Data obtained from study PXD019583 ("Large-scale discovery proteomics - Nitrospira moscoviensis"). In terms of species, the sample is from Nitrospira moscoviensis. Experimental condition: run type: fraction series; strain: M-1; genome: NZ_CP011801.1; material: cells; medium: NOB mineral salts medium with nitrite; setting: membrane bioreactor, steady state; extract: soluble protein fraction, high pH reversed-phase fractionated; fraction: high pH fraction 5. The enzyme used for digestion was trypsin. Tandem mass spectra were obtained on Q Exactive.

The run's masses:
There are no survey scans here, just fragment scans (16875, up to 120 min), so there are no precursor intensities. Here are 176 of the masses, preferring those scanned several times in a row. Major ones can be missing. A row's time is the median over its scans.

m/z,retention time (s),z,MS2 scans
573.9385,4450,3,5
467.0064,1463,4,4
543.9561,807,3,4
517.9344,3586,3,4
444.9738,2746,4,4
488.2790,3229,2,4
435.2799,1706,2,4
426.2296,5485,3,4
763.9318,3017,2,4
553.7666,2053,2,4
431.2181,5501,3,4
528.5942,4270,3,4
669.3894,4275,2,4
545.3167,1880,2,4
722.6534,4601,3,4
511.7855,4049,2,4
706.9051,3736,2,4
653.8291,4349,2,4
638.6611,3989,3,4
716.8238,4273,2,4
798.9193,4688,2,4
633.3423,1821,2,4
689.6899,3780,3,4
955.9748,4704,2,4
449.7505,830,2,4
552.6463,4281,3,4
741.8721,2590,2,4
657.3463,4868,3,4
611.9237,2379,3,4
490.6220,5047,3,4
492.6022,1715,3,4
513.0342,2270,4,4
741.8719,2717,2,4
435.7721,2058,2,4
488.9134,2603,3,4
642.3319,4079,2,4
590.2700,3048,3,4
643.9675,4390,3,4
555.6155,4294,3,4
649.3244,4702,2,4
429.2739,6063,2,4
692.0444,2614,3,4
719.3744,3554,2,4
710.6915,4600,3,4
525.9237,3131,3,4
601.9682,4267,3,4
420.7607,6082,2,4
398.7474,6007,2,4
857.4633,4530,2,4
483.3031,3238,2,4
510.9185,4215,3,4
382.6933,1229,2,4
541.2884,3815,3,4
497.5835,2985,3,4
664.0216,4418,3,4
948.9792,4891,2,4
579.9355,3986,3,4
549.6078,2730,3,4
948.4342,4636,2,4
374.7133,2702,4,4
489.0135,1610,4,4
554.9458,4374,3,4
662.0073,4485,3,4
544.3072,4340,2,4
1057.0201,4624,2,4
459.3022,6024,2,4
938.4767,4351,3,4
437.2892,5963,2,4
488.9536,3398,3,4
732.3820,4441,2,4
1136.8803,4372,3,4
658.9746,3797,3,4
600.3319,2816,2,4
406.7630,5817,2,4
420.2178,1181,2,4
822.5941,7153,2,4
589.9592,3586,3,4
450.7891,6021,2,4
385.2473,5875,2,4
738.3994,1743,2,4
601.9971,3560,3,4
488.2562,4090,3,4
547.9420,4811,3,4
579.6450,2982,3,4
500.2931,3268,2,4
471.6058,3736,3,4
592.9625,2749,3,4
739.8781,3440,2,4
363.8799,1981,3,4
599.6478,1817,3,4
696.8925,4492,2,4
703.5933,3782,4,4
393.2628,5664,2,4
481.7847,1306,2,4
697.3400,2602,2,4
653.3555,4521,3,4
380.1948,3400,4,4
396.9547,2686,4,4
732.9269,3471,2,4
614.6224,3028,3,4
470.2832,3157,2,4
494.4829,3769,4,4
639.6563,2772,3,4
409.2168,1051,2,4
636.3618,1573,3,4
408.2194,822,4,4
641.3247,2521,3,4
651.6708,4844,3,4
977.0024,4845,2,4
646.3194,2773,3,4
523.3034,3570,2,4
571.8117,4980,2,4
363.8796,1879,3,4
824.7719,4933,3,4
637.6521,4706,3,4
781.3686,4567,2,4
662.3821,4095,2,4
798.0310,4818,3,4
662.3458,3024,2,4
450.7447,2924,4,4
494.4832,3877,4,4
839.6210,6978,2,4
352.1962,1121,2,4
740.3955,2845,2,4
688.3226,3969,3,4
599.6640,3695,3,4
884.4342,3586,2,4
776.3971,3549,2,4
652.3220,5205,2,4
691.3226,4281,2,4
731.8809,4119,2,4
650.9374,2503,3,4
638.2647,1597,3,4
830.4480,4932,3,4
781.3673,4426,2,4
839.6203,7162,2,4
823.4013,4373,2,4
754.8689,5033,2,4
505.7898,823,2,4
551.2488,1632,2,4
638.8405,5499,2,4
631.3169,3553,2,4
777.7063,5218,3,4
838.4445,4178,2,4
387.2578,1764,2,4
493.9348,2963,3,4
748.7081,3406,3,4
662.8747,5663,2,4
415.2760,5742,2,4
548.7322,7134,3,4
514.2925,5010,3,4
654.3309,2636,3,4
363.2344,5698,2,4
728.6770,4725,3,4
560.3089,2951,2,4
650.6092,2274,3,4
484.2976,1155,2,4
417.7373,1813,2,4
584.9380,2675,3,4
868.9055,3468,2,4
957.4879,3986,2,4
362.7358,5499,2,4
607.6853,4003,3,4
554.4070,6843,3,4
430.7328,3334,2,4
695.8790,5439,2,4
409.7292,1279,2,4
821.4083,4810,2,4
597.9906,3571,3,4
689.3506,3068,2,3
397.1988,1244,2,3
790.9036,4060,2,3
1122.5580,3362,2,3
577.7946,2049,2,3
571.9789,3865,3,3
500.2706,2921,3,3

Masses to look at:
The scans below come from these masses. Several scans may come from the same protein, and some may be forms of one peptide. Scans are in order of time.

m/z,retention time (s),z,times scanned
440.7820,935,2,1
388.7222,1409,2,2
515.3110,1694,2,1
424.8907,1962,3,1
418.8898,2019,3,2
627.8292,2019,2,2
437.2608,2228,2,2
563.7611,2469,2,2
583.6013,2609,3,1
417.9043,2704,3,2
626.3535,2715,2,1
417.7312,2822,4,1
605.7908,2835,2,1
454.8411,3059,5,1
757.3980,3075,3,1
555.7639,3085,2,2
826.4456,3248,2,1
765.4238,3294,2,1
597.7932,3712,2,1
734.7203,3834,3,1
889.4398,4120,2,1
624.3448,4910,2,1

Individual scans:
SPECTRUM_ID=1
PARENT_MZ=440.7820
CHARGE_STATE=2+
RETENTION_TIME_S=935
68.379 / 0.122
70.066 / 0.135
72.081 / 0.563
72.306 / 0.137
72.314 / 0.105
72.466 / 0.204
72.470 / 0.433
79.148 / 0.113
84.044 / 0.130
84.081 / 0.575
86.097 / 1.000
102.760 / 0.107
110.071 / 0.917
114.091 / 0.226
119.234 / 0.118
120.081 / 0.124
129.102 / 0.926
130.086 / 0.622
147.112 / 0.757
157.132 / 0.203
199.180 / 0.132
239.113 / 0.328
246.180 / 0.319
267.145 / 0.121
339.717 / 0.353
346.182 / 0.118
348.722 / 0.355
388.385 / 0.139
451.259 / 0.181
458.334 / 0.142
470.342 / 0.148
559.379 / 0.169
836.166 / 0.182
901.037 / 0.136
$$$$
Peaks accounted for: 147.112 = y1 +K, 246.180 = y2 +V, 458.334 = y4 +LV, 559.379 = y5 +T, 348.722 = y6^2 +H, 129.102 = y1-H2O, 130.086 = y1-NH3, 339.717 = y6-H2O^2, 157.132 = a2, 239.113 = int(HT), 72.081 = immonium V, 84.081 = immonium K-NH3, 86.097 = immonium L/I, 110.071 = immonium H
Candidates, best first:
* LAHTLVVK [fairly confident]
From: Cysteine--tRNA ligase (cysS, A0A0K2GIP6)

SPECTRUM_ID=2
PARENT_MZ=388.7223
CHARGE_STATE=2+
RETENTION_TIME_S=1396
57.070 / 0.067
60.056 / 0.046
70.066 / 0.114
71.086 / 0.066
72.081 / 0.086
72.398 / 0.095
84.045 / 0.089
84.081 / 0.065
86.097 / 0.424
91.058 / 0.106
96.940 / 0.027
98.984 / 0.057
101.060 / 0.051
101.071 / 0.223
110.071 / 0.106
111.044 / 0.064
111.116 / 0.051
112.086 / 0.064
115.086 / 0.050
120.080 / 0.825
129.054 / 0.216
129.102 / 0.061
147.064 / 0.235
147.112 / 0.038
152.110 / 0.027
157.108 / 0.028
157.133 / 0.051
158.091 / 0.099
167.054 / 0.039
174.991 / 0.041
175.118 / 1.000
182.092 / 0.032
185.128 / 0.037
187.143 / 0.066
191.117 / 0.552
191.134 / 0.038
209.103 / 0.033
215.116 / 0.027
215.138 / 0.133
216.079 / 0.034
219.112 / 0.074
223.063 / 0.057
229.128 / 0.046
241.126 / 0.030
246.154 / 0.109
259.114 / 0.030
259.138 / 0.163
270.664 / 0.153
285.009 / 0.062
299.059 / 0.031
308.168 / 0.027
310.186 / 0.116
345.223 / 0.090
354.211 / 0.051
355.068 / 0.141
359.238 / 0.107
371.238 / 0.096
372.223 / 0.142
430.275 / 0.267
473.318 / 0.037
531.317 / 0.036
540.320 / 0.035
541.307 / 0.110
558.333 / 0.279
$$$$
Peaks accounted for: 175.118 = y1 +R, 246.154 = y2 +A, 359.238 = y3 +L, 430.275 = y4 +A, 558.333 = y5 +Q, 219.112 = b2 +AF, 157.108 = y1-H2O, 158.091 = y1-NH3, 229.128 = y2-NH3, 541.307 = y5-NH3, 191.117 = a2, 157.133 = int(AL-CO), 185.128 = int(AL), 84.045 = immonium Q-NH3, 86.097 = immonium L/I, 101.071 = immonium Q, 112.086 = immonium R-NH3, 120.080 = immonium F
Candidates, best first:
* AFQALAR [confident]
From: Outer membrane lipoprotein BamD-like domain-containing protein (NITMOv2_2231, A0A0K2GDF4)

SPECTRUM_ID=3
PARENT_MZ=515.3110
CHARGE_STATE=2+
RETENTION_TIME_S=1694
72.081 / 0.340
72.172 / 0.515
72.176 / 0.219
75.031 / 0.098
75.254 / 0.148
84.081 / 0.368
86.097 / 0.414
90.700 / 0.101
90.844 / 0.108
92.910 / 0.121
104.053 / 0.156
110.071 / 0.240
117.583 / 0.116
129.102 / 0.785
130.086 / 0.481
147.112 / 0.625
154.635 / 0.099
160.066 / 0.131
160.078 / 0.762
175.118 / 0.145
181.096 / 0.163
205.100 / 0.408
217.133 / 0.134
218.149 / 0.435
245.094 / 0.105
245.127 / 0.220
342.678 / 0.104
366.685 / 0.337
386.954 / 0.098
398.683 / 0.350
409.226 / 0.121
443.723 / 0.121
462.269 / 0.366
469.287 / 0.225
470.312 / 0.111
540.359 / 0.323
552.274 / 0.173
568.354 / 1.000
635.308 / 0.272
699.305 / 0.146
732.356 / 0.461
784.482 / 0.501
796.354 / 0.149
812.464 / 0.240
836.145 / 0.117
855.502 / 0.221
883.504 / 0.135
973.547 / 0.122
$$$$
Peaks accounted for: 147.112 = y1 +K, 218.149 = y2 +A, 462.269 = y4 +PF, 469.287 = b4, 568.354 = b5 +V, 883.504 = b8 +PFA, 129.102 = y1-H2O, 130.086 = y1-NH3, 540.359 = a5, 72.081 = immonium V, 84.081 = immonium K-NH3, 86.097 = immonium L/I
Candidates, best first:
* RLQAVPFAK [confident]
From: DnaK suppressor protein (Modular protein) (dksA, A0A0K2G9N8)

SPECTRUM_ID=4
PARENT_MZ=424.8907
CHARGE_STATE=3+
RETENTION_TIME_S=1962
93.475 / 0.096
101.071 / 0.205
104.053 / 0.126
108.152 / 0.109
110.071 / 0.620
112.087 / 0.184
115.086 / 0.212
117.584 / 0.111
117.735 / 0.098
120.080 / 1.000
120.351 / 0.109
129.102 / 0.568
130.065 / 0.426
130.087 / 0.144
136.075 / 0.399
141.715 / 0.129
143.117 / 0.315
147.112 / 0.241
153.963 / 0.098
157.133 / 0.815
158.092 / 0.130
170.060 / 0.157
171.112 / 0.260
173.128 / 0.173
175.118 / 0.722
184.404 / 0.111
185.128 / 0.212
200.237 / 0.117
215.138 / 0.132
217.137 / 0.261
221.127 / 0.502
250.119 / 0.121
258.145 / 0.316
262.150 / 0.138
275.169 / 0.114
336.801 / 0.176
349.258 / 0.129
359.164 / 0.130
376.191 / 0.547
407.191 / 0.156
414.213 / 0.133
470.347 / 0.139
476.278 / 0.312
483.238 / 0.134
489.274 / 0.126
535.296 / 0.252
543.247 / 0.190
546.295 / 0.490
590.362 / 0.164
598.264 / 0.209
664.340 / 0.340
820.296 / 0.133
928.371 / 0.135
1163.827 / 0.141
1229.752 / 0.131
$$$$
Peaks accounted for: 175.118 = y1 +R, 262.150 = y2 +S, 376.191 = y3 +N, 489.274 = y4 +I, 546.295 = y5 +G, 414.213 = b3 +YLH, 543.247 = b4 +E, 158.092 = y1-NH3, 359.164 = y3-NH3, 110.071 = immonium H, 112.087 = immonium R-NH3, 136.075 = immonium Y
Candidates, best first:
* YLHEAIGINSR [confident]
From: Pleiotropic regulatory protein (degT, A0A0K2GGR5)

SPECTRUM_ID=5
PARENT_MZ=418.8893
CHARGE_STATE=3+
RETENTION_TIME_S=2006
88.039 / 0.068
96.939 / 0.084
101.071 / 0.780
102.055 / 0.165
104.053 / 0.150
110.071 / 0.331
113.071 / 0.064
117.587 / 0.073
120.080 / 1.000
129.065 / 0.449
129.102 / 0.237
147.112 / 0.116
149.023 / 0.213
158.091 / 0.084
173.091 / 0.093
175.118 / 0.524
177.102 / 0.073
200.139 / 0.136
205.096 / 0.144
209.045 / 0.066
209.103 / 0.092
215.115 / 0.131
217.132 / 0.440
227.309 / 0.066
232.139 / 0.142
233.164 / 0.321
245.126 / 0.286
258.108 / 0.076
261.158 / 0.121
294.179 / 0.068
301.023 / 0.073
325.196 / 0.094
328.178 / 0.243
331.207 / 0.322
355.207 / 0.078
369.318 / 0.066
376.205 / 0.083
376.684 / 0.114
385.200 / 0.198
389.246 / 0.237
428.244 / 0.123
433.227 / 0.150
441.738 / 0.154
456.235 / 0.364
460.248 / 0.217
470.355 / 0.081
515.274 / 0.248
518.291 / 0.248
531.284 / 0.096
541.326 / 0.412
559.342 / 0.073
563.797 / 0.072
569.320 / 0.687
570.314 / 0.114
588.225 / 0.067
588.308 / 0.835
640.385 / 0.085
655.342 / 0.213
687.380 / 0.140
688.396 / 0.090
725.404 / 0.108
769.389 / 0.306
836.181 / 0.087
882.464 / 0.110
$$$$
Peaks accounted for: 175.118 = y1 +R, 389.246 = y3 +TL, 518.291 = y4 +E, 655.342 = y5 +H, 328.178 = y5^2, 769.389 = y6 +N, 385.200 = y6^2, 882.464 = y7 +I, 441.738 = y7^2, 515.274 = y8^2 +F, 563.797 = y9^2 +P, 376.205 = y9^3, 129.065 = b2 +GA, 158.091 = y1-NH3, 376.684 = y6-NH3^2, 433.227 = y7-NH3^2, 101.071 = a2, 217.132 = int(PF-CO), 233.164 = int(FI-CO), 245.126 = int(PF), 261.158 = int(FI), 102.055 = immonium E, 110.071 = immonium H, 120.080 = immonium F
Candidates, best first:
* GAPFINHETLR [confident]
From: Vitamin B12-dependent ribonucleotide reductase (nrdJ, A0A0K2GCN6)
Probable second peptide in the scan: RPAMLVGAEVGR (3+, m/z 419.23): 232.139 = y2, 325.196 = b3, 331.207 = y3, 456.235 = b4, 460.248 = y4, 531.284 = y5, 569.320 = b5, 588.308 = y6, 725.404 = b7

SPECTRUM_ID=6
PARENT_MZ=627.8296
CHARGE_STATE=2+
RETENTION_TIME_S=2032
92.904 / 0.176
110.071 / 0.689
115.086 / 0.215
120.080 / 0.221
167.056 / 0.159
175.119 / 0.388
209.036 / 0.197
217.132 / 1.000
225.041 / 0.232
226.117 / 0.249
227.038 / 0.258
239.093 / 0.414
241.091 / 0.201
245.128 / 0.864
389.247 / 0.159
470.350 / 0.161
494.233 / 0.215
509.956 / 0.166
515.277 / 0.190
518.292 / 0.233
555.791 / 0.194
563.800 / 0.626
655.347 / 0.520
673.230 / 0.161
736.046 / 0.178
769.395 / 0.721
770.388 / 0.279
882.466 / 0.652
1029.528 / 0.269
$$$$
The same neutral mass as scan 5, in a different charge state and at about the same time. The peaks in common include scan 5's y1, y3, y4, y5, y6, y7, y8^2 and y9^2.
Peaks accounted for: 175.119 = y1 +R, 389.247 = y3 +TL, 518.292 = y4 +E, 655.347 = y5 +H, 769.395 = y6 +N, 882.466 = y7 +I, 1029.528 = y8 +F, 515.277 = y8^2, 563.800 = y9^2 +P, 226.117 = b3 +GAP, 217.132 = int(PF-CO), 245.128 = int(PF), 494.233 = int(INHE), 110.071 = immonium H, 120.080 = immonium F
Candidates, best first:
* GAPFINHETLR [confident]
From: Vitamin B12-dependent ribonucleotide reductase (nrdJ, A0A0K2GCN6)

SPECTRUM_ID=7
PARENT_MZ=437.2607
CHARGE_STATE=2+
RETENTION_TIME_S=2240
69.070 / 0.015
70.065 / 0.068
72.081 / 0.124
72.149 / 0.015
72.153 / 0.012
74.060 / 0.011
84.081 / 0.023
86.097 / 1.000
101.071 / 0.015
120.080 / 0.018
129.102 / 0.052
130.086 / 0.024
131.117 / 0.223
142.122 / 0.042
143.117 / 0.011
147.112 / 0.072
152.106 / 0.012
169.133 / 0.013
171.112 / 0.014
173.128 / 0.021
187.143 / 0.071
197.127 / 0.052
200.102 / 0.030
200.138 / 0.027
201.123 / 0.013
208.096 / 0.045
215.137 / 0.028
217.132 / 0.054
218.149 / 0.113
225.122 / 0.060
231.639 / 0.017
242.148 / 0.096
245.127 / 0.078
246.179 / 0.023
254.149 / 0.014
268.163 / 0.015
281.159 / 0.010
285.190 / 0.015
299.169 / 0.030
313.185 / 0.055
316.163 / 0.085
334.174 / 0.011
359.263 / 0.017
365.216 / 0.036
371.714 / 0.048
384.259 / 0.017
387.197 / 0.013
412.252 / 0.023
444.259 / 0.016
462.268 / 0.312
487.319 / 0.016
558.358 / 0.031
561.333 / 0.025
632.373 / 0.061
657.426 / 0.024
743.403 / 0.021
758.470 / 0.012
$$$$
Against scan 3, the neutral mass is about 156.10 Da lighter. The peaks in common include that scan's y1, y2 and y4. Shifted by that mass: that scan's b4 to 313.185 (b3 here), b5 to 412.252 (b4 here).
Peaks accounted for: 147.112 = y1 +K, 218.149 = y2 +A, 365.216 = y3 +F, 462.268 = y4 +P, 231.639 = y4^2, 561.333 = y5 +V, 632.373 = y6 +A, 242.148 = b2 +LQ, 313.185 = b3 +A, 412.252 = b4 +V, 129.102 = y1-H2O, 130.086 = y1-NH3, 200.138 = y2-H2O, 201.123 = y2-NH3, 444.259 = y4-H2O, 743.403 = y7-NH3, 225.122 = b2-NH3, 285.190 = a3, 384.259 = a4, 143.117 = int(AV-CO), 169.133 = int(VP-CO), 171.112 = int(AV), 197.127 = int(VP), 200.102 = int(QA), 217.132 = int(PF-CO), 245.127 = int(PF), 268.163 = int(AVP), 299.169 = int(QAV), 316.163 = int(PFA), 70.065 = immonium P, 72.081 = immonium V, 84.081 = immonium K-NH3, 86.097 = immonium L/I, 101.071 = immonium Q, 120.080 = immonium F
Candidates, best first:
* LQAVPFAK [confident]
From: DnaK suppressor protein (Modular protein) (dksA, A0A0K2G9N8)

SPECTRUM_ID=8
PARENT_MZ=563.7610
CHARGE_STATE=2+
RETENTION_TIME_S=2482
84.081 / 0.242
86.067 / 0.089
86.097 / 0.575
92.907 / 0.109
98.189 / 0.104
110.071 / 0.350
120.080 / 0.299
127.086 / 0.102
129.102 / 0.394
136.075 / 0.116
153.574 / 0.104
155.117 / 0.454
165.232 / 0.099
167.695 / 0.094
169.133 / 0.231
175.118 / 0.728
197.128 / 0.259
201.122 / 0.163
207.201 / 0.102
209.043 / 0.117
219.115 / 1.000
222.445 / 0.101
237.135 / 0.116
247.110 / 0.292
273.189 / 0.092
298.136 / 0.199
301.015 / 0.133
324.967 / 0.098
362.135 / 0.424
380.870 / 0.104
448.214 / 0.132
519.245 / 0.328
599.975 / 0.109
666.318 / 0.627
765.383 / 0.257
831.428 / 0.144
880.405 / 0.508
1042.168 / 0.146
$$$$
Peaks accounted for: 175.118 = y1 +R, 448.214 = y4 +SAD, 519.245 = y5 +A, 666.318 = y6 +F, 765.383 = y7 +V, 880.405 = y8 +D, 247.110 = b2 +M[Oxidation]V, 362.135 = b3 +D, 298.136 = b3-CH4SO, 219.115 = a2, 120.080 = immonium F
Candidates, best first:
* M[Oxidation]VDVFASADR [confident]
From: Uncharacterized protein (NITMOv2_4221, A0A0K2GI29)

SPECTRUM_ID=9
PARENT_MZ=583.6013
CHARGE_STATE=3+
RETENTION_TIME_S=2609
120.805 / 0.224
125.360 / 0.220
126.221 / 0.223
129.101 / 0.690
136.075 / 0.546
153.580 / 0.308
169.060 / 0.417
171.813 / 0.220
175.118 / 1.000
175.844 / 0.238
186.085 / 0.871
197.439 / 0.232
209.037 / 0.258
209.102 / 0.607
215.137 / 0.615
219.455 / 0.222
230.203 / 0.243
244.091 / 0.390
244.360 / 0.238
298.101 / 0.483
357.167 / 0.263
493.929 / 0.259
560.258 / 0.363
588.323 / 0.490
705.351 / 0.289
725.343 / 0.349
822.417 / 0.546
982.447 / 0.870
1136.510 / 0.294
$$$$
Peaks accounted for: 175.118 = y1 +R, 588.323 = y4 +HLY, 822.417 = y6 +YA, 982.447 = y7 +C[Carbamidomethyl], 560.258 = y8^2 +H, 186.085 = b2 +AN, 169.060 = b2-NH3, 298.101 = b3-NH3, 209.102 = int(AH), 244.091 = int(NE), 136.075 = immonium Y
Candidates, best first:
* ANELMAHC[Carbamidomethyl]YAHLYR [fairly confident]
From: Putative 37.6 kDa protein in cld 5'region (NITMOv2_4523, A0A0K2GJV1)

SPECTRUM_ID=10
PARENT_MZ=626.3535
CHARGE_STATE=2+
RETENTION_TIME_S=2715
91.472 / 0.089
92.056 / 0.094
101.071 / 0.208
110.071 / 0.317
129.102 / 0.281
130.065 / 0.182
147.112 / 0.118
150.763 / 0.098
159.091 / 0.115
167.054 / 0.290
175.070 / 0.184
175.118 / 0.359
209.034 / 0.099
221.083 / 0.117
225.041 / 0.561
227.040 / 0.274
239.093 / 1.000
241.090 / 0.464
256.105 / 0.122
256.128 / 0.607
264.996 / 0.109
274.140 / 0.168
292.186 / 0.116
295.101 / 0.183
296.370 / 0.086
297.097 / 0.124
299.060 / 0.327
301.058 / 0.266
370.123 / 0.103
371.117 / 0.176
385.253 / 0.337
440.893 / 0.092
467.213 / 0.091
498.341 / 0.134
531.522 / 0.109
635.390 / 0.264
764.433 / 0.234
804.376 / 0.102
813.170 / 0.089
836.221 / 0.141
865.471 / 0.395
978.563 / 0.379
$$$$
Peaks accounted for: 175.118 = y1 +R, 385.253 = y3 +PI, 498.341 = y4 +L, 635.390 = y5 +H, 764.433 = y6 +E, 865.471 = y7 +T, 978.563 = y8 +L, 175.070 = b2 +SS, 274.140 = b3 +V, 256.128 = b3-H2O, 110.071 = immonium H
Candidates, best first:
* SSVLTEHLPIR [confident]
From: Vitamin B12-dependent ribonucleotide reductase (nrdJ, A0A0K2GCN6)

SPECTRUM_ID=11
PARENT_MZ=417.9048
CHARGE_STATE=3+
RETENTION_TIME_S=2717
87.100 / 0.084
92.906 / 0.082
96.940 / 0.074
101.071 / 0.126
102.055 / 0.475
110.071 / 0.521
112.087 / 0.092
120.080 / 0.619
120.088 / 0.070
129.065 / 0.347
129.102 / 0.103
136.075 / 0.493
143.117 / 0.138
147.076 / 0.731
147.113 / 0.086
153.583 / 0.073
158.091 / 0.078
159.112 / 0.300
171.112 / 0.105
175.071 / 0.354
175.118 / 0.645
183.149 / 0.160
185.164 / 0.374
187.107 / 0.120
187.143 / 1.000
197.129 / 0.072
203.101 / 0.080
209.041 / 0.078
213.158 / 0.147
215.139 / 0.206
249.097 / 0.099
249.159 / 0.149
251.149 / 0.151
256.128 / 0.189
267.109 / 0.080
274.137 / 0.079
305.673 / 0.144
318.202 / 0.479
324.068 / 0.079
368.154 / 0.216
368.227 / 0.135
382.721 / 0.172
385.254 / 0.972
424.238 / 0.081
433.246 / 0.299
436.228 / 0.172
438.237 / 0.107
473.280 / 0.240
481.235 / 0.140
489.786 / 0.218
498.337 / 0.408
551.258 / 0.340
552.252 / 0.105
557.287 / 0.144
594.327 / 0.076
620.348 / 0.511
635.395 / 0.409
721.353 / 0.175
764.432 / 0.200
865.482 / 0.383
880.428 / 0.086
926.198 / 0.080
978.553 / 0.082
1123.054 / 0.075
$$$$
Same neutral mass as scan 10, at another charge and at about the same time. Recurring here: that scan's b3, y1, y3, y4, y5, y6, y7 and y8.
Peaks accounted for: 175.118 = y1 +R, 385.254 = y3 +PI, 498.337 = y4 +L, 635.395 = y5 +H, 318.202 = y5^2, 764.432 = y6 +E, 382.721 = y6^2, 865.482 = y7 +T, 433.246 = y7^2, 978.553 = y8 +L, 489.786 = y8^2, 175.071 = b2 +SS, 274.137 = b3 +V, 158.091 = y1-NH3, 368.227 = y3-NH3, 424.238 = y7-H2O^2, 256.128 = b3-H2O, 147.076 = a2, 159.112 = int(SV-CO), 185.164 = int(VL-CO), 187.107 = int(SV), 187.143 = int(LT-CO), 197.129 = int(LT-H2O), 213.158 = int(VL), 215.139 = int(LT), 249.097 = int(EH-H2O), 251.149 = int(HL), 267.109 = int(EH), 368.154 = int(TEH), 481.235 = int(LTEH), 102.055 = immonium E, 110.071 = immonium H, 112.087 = immonium R-NH3
Candidates, best first:
* SSVLTEHLPIR [confident]
From: Vitamin B12-dependent ribonucleotide reductase (nrdJ, A0A0K2GCN6)

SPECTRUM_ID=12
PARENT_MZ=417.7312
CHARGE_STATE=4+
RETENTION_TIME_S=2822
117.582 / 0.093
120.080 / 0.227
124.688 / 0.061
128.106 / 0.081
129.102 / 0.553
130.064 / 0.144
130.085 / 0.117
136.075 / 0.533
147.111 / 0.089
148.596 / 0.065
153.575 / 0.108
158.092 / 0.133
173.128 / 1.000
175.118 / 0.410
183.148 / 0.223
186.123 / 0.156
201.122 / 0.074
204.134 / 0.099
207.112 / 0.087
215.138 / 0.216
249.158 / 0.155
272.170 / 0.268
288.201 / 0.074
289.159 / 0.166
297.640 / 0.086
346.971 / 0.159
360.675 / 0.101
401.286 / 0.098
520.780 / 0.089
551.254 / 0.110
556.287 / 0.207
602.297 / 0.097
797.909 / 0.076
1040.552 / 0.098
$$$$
Peaks accounted for: 147.111 = y1 +K, 204.134 = y2 +G, 602.297 = y5 +FNH, 1040.552 = y9, 520.780 = y9^2, 201.122 = b2 +SI, 129.102 = y1-H2O, 130.085 = y1-NH3, 186.123 = y2-H2O, 173.128 = a2, 120.080 = immonium F
Candidates, best first:
* SILEGKPIEVFNHGK [fairly confident]
From: Putative 37.6 kDa protein in cld 5'region (NITMOv2_4523, A0A0K2GJV1)

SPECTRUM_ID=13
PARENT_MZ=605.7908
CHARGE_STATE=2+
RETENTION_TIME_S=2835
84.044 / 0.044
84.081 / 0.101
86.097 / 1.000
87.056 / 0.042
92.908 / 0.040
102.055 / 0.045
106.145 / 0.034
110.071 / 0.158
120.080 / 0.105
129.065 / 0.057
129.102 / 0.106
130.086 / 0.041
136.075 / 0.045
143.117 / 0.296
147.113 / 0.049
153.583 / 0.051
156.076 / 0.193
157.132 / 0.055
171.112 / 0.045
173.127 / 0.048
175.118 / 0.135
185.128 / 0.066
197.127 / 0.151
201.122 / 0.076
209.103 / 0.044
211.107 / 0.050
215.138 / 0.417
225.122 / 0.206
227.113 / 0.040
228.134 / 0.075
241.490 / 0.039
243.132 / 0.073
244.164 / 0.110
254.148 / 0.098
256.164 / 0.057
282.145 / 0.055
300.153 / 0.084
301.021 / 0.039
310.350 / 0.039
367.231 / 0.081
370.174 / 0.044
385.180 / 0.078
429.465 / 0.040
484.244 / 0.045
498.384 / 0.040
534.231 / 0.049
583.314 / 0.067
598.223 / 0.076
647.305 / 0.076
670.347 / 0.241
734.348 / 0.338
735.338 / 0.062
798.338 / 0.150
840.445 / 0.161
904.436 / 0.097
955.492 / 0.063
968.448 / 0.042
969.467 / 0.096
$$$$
Peaks accounted for: 175.118 = y1 +R, 598.223 = y4 +M[Oxidation]EM[Oxidation], 798.338 = y6 +SL, 968.448 = y8 +GI, 243.132 = b2 +EL, 300.153 = b3 +G, 534.231 = y4-CH4SO, 734.348 = y6-CH4SO, 225.122 = b2-H2O, 282.145 = b3-H2O, 102.055 = a1, 215.138 = a2, 84.044 = immonium E-H2O, 86.097 = immonium L/I
Candidates, best first:
* ELGISLM[Oxidation]EM[Oxidation]R [confident]
From: DnaK suppressor protein (Modular protein) (dksA, A0A0K2G9N8)

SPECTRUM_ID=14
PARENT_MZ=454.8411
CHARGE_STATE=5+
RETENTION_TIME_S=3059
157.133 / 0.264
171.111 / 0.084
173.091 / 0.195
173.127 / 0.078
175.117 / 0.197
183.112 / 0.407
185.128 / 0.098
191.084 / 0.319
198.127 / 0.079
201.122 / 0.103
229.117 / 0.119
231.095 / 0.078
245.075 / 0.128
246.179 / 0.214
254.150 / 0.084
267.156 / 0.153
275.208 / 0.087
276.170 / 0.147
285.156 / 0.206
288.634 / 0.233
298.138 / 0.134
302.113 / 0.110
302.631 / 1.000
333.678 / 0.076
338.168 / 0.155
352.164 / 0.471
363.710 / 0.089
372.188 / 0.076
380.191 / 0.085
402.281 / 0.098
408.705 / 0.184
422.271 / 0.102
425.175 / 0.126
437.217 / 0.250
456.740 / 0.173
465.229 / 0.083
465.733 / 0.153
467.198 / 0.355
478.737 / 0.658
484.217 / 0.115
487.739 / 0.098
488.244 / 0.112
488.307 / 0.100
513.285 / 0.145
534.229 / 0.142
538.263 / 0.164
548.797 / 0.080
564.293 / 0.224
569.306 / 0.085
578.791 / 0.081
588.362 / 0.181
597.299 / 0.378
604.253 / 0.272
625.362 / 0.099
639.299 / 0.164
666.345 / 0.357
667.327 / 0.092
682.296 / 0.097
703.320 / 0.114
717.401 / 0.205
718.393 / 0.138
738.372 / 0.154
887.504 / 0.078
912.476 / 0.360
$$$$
Peaks accounted for: 246.179 = y2 +VK, 488.307 = y4 +IE, 625.362 = y5 +H, 363.710 = y6^2 +T, 912.476 = y8 +DA, 456.740 = y8^2, 513.285 = y9^2 +I, 548.797 = y10^2 +A, 467.198 = b5, 604.253 = b6 +H, 302.631 = b6^2, 703.320 = b7 +V, 352.164 = b7^2, 408.705 = b8^2 +L, 437.217 = b9^2 +G, 487.739 = b10^2 +T, 478.737 = b10-H2O^2, 578.791 = b12-H2O^2, 157.133 = int(AI-CO), 171.111 = int(LG), 173.091 = int(TA), 173.127 = int(TV-CO), 183.112 = int(TV-H2O), 185.128 = int(AI), 201.122 = int(TV), 229.117 = int(ID), 380.191 = int(HIE), 425.175 = int(DATH), 488.244 = b10^2+i
Candidates, best first:
* HGSGQHVLGTVTAIDATHIEVK [confident]
From: DUF5666 domain-containing protein (NITMOv2_0572, A0A0K2G7S6)

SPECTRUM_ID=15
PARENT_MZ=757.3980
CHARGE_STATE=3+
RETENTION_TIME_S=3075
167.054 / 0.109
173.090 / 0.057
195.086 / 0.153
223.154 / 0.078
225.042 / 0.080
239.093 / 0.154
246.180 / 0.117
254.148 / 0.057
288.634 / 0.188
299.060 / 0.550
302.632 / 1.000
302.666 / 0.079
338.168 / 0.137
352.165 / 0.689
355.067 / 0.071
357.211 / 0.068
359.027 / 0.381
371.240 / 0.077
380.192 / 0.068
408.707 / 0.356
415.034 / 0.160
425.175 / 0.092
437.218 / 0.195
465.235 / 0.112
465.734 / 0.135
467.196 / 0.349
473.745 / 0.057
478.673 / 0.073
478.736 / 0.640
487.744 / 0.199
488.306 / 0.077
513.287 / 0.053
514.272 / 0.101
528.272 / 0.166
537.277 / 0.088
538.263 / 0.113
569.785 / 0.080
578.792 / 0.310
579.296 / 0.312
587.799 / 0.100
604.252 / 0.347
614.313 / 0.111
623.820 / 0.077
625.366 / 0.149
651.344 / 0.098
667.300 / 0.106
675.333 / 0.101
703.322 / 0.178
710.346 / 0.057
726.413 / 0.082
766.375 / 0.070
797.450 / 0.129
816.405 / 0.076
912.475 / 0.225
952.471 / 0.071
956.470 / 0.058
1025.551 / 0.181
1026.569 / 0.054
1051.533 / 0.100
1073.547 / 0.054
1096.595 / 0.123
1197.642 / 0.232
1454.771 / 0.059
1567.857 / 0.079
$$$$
Same neutral mass as scan 14, at another charge and at about the same time. Recurring here: that scan's b8^2, b9^2, b10^2, y2, y4, y5, y8 and y9^2.
Peaks accounted for: 246.180 = y2 +VK, 488.306 = y4 +IE, 625.366 = y5 +H, 726.413 = y6 +T, 797.450 = y7 +A, 912.475 = y8 +D, 1025.551 = y9 +I, 513.287 = y9^2, 1096.595 = y10 +A, 1197.642 = y11 +T, 1454.771 = y14 +GTV, 1567.857 = y15 +L, 195.086 = b2 +HG, 467.196 = b5 +SGQ, 604.252 = b6 +H, 302.632 = b6^2, 703.322 = b7 +V, 352.165 = b7^2, 816.405 = b8 +L, 408.707 = b8^2, 437.218 = b9^2 +G, 487.744 = b10^2 +T, 1073.547 = b11 +V, 537.277 = b11^2, 587.799 = b12^2 +T, 357.211 = y3-H2O, 956.470 = b10-H2O, 478.736 = b10-H2O^2, 528.272 = b11-H2O^2, 578.792 = b12-H2O^2, 579.296 = b12-NH3^2, 614.313 = b13-H2O^2, 675.333 = a7, 173.090 = int(TA), 380.192 = int(HIE), 425.175 = int(DATH)
Candidates, best first:
* HGSGQHVLGTVTAIDATHIEVK [confident]
From: DUF5666 domain-containing protein (NITMOv2_0572, A0A0K2G7S6)

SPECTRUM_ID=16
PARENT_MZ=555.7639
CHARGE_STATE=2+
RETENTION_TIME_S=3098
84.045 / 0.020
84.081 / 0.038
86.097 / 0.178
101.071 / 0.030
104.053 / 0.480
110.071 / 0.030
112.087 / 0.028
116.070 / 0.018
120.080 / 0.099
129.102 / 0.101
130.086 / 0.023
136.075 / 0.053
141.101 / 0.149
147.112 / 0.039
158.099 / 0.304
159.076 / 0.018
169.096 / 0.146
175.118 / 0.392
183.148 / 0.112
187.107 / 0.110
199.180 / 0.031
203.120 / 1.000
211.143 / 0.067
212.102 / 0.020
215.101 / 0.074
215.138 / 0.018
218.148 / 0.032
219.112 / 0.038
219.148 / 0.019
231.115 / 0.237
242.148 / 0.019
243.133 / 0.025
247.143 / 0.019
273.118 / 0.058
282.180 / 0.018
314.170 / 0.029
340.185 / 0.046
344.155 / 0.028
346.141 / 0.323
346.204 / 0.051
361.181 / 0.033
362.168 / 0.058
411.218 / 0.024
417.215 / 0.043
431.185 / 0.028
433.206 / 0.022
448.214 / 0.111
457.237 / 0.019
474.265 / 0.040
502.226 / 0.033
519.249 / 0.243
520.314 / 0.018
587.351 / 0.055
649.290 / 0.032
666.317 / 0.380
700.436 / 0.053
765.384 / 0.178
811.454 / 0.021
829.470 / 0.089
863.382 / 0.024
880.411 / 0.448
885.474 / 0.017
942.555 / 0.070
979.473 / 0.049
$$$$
Against scan 8, this peptide measures about 15.99 Da lighter. Shared peaks include that scan's y1, y4, y5, y6, y7 and y8. Shifted by that mass: scan 8's b2 to 231.115, b3 to 346.141.
Peaks accounted for: 175.118 = y1 +R, 361.181 = y3 +AD, 448.214 = y4 +S, 519.249 = y5 +A, 666.317 = y6 +F, 765.384 = y7 +V, 880.411 = y8 +D, 979.473 = y9 +V, 231.115 = b2 +MV, 346.141 = b3 +D, 273.118 = y2-NH3, 344.155 = y3-NH3, 431.185 = y4-NH3, 502.226 = y5-NH3, 649.290 = y6-NH3, 863.382 = y8-NH3, 203.120 = a2, 159.076 = int(AS), 187.107 = int(VD-CO), 215.101 = int(VD), 219.112 = int(FA), 219.148 = int(VF-CO), 247.143 = int(VF), 314.170 = int(VDV), 362.168 = int(DVF), 433.206 = int(DVFA), 104.053 = immonium M, 112.087 = immonium R-NH3, 120.080 = immonium F
Candidates, best first:
* MVDVFASADR [confident]
From: Uncharacterized protein (NITMOv2_4221, A0A0K2GI29)

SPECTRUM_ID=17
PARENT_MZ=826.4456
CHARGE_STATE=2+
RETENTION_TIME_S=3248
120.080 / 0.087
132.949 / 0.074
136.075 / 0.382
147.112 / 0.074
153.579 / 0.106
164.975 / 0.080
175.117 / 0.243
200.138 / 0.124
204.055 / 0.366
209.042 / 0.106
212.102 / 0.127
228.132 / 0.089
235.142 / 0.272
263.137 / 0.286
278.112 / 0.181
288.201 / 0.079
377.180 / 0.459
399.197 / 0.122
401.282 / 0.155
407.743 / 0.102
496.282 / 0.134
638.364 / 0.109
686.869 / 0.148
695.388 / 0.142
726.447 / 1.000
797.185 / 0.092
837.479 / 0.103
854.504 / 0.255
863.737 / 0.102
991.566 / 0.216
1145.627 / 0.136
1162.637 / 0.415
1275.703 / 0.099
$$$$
Peaks accounted for: 175.117 = y1 +R, 288.201 = y2 +L, 401.282 = y3 +L, 726.447 = y6 +PVE, 854.504 = y7 +Q, 991.566 = y8 +H, 496.282 = y8^2, 1162.637 = y10 +GN, 1275.703 = y11 +I, 638.364 = y11^2, 695.388 = y12^2 +N, 263.137 = b2 +VY, 377.180 = b3 +N, 837.479 = y7-NH3, 686.869 = y12-NH3^2, 235.142 = a2, 200.138 = int(NI-CO), 228.132 = int(NI), 278.112 = int(YN), 399.197 = int(NIGN), 136.075 = immonium Y
Candidates, best first:
* VYNIGNHQPVELLR [confident]
From: Putative 37.6 kDa protein in cld 5'region (NITMOv2_4523, A0A0K2GJV1)

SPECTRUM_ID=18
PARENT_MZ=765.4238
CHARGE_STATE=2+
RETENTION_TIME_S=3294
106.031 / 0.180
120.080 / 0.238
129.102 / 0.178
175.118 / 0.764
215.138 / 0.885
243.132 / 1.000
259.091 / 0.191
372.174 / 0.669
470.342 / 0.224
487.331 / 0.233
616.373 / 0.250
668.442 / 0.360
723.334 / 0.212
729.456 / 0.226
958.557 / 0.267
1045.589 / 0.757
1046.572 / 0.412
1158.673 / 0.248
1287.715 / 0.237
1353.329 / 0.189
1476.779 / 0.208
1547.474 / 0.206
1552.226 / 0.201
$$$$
Peaks accounted for: 175.118 = y1 +R, 487.331 = y4 +ALK, 616.373 = y5 +E, 729.456 = y6 +L, 958.557 = y8 +TQ, 1045.589 = y9 +S, 1158.673 = y10 +L, 1287.715 = y11 +E, 243.132 = b2 +IE, 372.174 = b3 +E, 215.138 = a2, 259.091 = int(EE)
Candidates, best first:
* IEELSTQLEALKR [confident]
From: Outer membrane lipoprotein BamD-like domain-containing protein (NITMOv2_2231, A0A0K2GDF4)

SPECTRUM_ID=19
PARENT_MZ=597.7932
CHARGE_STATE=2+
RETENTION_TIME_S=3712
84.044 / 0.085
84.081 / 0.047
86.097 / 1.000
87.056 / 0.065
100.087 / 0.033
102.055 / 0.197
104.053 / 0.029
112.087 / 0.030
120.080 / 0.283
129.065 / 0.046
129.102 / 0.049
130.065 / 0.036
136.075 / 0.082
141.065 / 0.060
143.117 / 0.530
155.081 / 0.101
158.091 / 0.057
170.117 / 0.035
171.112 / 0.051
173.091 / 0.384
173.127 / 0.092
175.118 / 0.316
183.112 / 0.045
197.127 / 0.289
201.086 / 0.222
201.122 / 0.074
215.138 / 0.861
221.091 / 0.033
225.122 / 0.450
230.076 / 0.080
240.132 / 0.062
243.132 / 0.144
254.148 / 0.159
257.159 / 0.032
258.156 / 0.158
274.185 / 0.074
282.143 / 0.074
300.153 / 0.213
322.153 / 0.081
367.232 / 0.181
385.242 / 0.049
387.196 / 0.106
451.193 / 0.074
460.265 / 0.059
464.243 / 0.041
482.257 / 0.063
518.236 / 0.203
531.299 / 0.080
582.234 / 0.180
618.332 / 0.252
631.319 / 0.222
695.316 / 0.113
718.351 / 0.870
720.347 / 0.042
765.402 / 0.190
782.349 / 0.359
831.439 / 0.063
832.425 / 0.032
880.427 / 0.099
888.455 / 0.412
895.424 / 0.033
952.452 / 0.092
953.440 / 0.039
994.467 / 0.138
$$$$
Relative to scan 13, the neutral mass is about 16.00 Da lighter. The peaks in common include that scan's b2, b3 and y1. Moved by the same mass: that scan's y4 to 582.234, y6 to 782.349, y8 to 952.452.
Peaks accounted for: 175.118 = y1 +R, 322.153 = y2 +M[Oxidation], 451.193 = y3 +E, 582.234 = y4 +M, 695.316 = y5 +L, 782.349 = y6 +S, 895.424 = y7 +I, 952.452 = y8 +G, 243.132 = b2 +EL, 300.153 = b3 +G, 158.091 = y1-NH3, 258.156 = y2-CH4SO, 387.196 = y3-CH4SO, 518.236 = y4-CH4SO, 631.319 = y5-CH4SO, 718.351 = y6-CH4SO, 888.455 = y8-CH4SO, 225.122 = b2-H2O, 282.143 = b3-H2O, 482.257 = b5-H2O, 102.055 = a1, 215.138 = a2, 143.117 = int(LG-CO), 171.112 = int(LG), 173.127 = int(IS-CO), 183.112 = int(IS-H2O), 201.122 = int(IS), 84.044 = immonium E-H2O, 86.097 = immonium L/I, 104.053 = immonium M, 112.087 = immonium R-NH3
Candidates, best first:
* ELGISLMEM[Oxidation]R [confident]
From: DnaK suppressor protein (Modular protein) (dksA, A0A0K2G9N8)

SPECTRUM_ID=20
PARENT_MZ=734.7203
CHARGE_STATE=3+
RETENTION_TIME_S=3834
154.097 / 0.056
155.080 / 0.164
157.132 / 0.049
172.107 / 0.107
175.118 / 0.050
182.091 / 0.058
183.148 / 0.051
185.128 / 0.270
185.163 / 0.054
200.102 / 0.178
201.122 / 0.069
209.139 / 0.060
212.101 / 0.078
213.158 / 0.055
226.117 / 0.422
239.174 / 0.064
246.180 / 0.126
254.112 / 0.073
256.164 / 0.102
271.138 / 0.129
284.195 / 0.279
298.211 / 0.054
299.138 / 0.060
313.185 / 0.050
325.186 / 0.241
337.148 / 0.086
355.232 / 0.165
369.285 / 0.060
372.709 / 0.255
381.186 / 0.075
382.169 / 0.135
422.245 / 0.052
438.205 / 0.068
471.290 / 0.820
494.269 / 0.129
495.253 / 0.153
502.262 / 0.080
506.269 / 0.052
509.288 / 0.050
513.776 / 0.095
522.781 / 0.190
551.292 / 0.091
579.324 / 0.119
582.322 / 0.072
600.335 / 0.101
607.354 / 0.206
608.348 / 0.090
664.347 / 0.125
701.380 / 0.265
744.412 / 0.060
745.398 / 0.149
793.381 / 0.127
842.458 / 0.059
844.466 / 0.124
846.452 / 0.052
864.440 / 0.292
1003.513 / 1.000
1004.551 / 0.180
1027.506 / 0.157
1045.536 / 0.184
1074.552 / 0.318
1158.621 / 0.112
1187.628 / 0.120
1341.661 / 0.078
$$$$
Peaks accounted for: 246.180 = y2 +VK, 471.290 = y4 +PQ, 600.335 = y5 +E, 701.380 = y6 +T, 864.440 = y7 +Y, 1027.506 = y8 +Y, 1341.661 = y11 +SNL, 200.102 = b2 +QA, 271.138 = b3 +A, 582.322 = y5-H2O, 182.091 = b2-H2O, 254.112 = b3-NH3, 381.186 = b4-H2O, 382.169 = b4-NH3, 494.269 = b5-H2O, 495.253 = b5-NH3, 607.354 = b6-H2O, 744.412 = b7-H2O, 745.398 = b7-NH3, 372.709 = b7-H2O^2, 844.466 = b8-NH3, 422.245 = b8-H2O^2, 1045.536 = b10-NH3, 522.781 = b10-H2O^2, 1158.621 = b11-NH3, 579.324 = b11-H2O^2, 172.107 = a2, 226.117 = int(PQ), 313.185 = int(AQL), 325.186 = int(PQV), 355.232 = int(QLI), 438.205 = int(HVSN)
Candidates, best first:
* QAAQLIHVSNLYYTEPQVK [confident]
From: Acetylornithine aminotransferase (argD, A0A0K2G7C3)

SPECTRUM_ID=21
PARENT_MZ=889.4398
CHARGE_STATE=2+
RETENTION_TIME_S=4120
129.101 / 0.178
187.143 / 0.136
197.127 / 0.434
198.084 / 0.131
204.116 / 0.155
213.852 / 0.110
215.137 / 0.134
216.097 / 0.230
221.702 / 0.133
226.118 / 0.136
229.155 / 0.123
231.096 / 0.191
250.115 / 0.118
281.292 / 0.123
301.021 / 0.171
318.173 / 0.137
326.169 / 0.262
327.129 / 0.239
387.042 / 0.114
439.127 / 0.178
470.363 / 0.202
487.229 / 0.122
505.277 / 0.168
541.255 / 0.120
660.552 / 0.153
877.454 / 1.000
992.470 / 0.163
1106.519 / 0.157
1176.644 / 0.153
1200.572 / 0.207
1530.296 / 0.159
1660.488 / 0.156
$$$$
Peaks accounted for: 505.277 = y4, 877.454 = y7 +PQF, 992.470 = y8 +D, 1106.519 = y9 +N, 215.137 = b2 +LT, 129.101 = y1-H2O, 197.127 = b2-H2O, 326.169 = b3-H2O, 541.255 = b5-H2O, 187.143 = a2, 198.084 = int(SQ-H2O), 216.097 = int(SQ), 226.118 = int(PQ), 231.096 = int(TE), 327.129 = int(NDP), 487.229 = int(PQFN)
Candidates, best first:
* LTESQLNDPQFNMLK [fairly confident]
From: Vitamin B12-dependent ribonucleotide reductase (nrdJ, A0A0K2GCN6)

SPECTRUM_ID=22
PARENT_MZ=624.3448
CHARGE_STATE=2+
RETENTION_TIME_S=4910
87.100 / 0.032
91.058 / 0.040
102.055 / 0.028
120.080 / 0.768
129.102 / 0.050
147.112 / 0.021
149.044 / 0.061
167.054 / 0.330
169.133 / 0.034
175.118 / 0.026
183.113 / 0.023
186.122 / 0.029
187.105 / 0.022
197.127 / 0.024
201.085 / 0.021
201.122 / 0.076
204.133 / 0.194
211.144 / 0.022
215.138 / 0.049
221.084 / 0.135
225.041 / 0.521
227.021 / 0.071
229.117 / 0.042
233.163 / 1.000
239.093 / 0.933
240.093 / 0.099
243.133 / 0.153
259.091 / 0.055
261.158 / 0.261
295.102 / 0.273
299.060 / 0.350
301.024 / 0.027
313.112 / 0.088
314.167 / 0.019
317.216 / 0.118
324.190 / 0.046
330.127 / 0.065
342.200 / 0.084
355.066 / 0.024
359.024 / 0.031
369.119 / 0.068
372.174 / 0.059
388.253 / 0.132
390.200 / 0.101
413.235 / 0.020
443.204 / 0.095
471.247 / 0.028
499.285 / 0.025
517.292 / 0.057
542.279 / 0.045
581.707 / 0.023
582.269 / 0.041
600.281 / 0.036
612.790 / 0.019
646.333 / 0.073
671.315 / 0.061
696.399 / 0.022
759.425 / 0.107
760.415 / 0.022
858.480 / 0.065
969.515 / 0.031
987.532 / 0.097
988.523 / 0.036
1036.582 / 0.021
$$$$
Peaks accounted for: 147.112 = y1 +K, 204.133 = y2 +G, 317.216 = y3 +I, 388.253 = y4 +A, 517.292 = y5 +E, 646.333 = y6 +E, 759.425 = y7 +L, 858.480 = y8 +V, 987.532 = y9 +E, 261.158 = b2 +FI, 390.200 = b3 +E, 129.102 = y1-H2O, 186.122 = y2-H2O, 187.105 = y2-NH3, 499.285 = y5-H2O, 969.515 = y9-H2O, 233.163 = a2, 201.085 = int(EA), 201.122 = int(EV-CO), 215.138 = int(IE-CO), 229.117 = int(EV), 243.133 = int(IE), 259.091 = int(EE), 314.167 = int(EAI), 324.190 = int(IEV-H2O), 330.127 = int(EEA), 342.200 = int(IEV), 372.174 = int(LEE), 102.055 = immonium E, 120.080 = immonium F
Candidates, best first:
* FIEVLEEAIGK [confident]
From: Putative 37.6 kDa protein in cld 5'region (NITMOv2_4523, A0A0K2GJV1)

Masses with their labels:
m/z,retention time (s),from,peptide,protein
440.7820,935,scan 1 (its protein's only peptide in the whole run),LAHTLVVK,cysS (rests on one peptide)
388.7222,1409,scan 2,AFQALAR,Outer membrane lipoprotein BamD-like domain-containing protein (A0A0K2GDF4)
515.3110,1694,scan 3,RLQAVPFAK,dksA
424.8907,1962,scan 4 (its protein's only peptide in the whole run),YLHEAIGINSR,degT (rests on one peptide)
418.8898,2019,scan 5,GAPFINHETLR,nrdJ
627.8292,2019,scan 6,GAPFINHETLR,nrdJ
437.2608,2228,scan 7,LQAVPFAK,dksA
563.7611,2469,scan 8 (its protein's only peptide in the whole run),M[Oxidation]VDVFASADR,Uncharacterized protein (A0A0K2GI29) (rests on one peptide)
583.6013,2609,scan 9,ANELMAHC[Carbamidomethyl]YAHLYR,Putative 37.6 kDa protein in cld 5'region (A0A0K2GJV1)
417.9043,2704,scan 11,SSVLTEHLPIR,nrdJ
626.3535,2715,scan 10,SSVLTEHLPIR,nrdJ
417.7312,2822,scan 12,SILEGKPIEVFNHGK,Putative 37.6 kDa protein in cld 5'region (A0A0K2GJV1)
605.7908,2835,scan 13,ELGISLM[Oxidation]EM[Oxidation]R,dksA
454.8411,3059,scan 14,HGSGQHVLGTVTAIDATHIEVK,DUF5666 domain-containing protein (A0A0K2G7S6)
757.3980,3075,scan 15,HGSGQHVLGTVTAIDATHIEVK,DUF5666 domain-containing protein (A0A0K2G7S6)
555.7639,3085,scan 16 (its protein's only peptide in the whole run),MVDVFASADR,Uncharacterized protein (A0A0K2GI29) (rests on one peptide)
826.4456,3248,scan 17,VYNIGNHQPVELLR,Putative 37.6 kDa protein in cld 5'region (A0A0K2GJV1)
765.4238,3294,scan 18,IEELSTQLEALKR,Outer membrane lipoprotein BamD-like domain-containing protein (A0A0K2GDF4)
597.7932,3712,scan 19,ELGISLMEM[Oxidation]R,dksA
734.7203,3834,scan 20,QAAQLIHVSNLYYTEPQVK,argD
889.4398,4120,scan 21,LTESQLNDPQFNMLK,nrdJ
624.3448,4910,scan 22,FIEVLEEAIGK,Putative 37.6 kDa protein in cld 5'region (A0A0K2GJV1)

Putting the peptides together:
- Scans 2 and 18: 2 peptides of Outer membrane lipoprotein BamD-like domain-containing protein (NITMOv2_2231, A0A0K2GDF4). These scans cover residues 41-47 and 215-227 of its 254 residues.
- Scans 3, 7, 13 and 19: 3 peptides of DnaK suppressor protein (Modular protein) (dksA, A0A0K2G9N8). These scans cover residues 111-120 and 153-161 of its 183 residues.
- Scans 5, 6, 10, 11 and 21: 3 peptides of Vitamin B12-dependent ribonucleotide reductase (nrdJ, A0A0K2GCN6). These scans cover residues 729-739, 781-795 and 1094-1104 of its 1176 residues.
- Scans 9, 12, 17 and 22: 4 peptides of Putative 37.6 kDa protein in cld 5'region (NITMOv2_4523, A0A0K2GJV1). These scans cover residues 163-176, 204-218 and 263-287 of its 340 residues.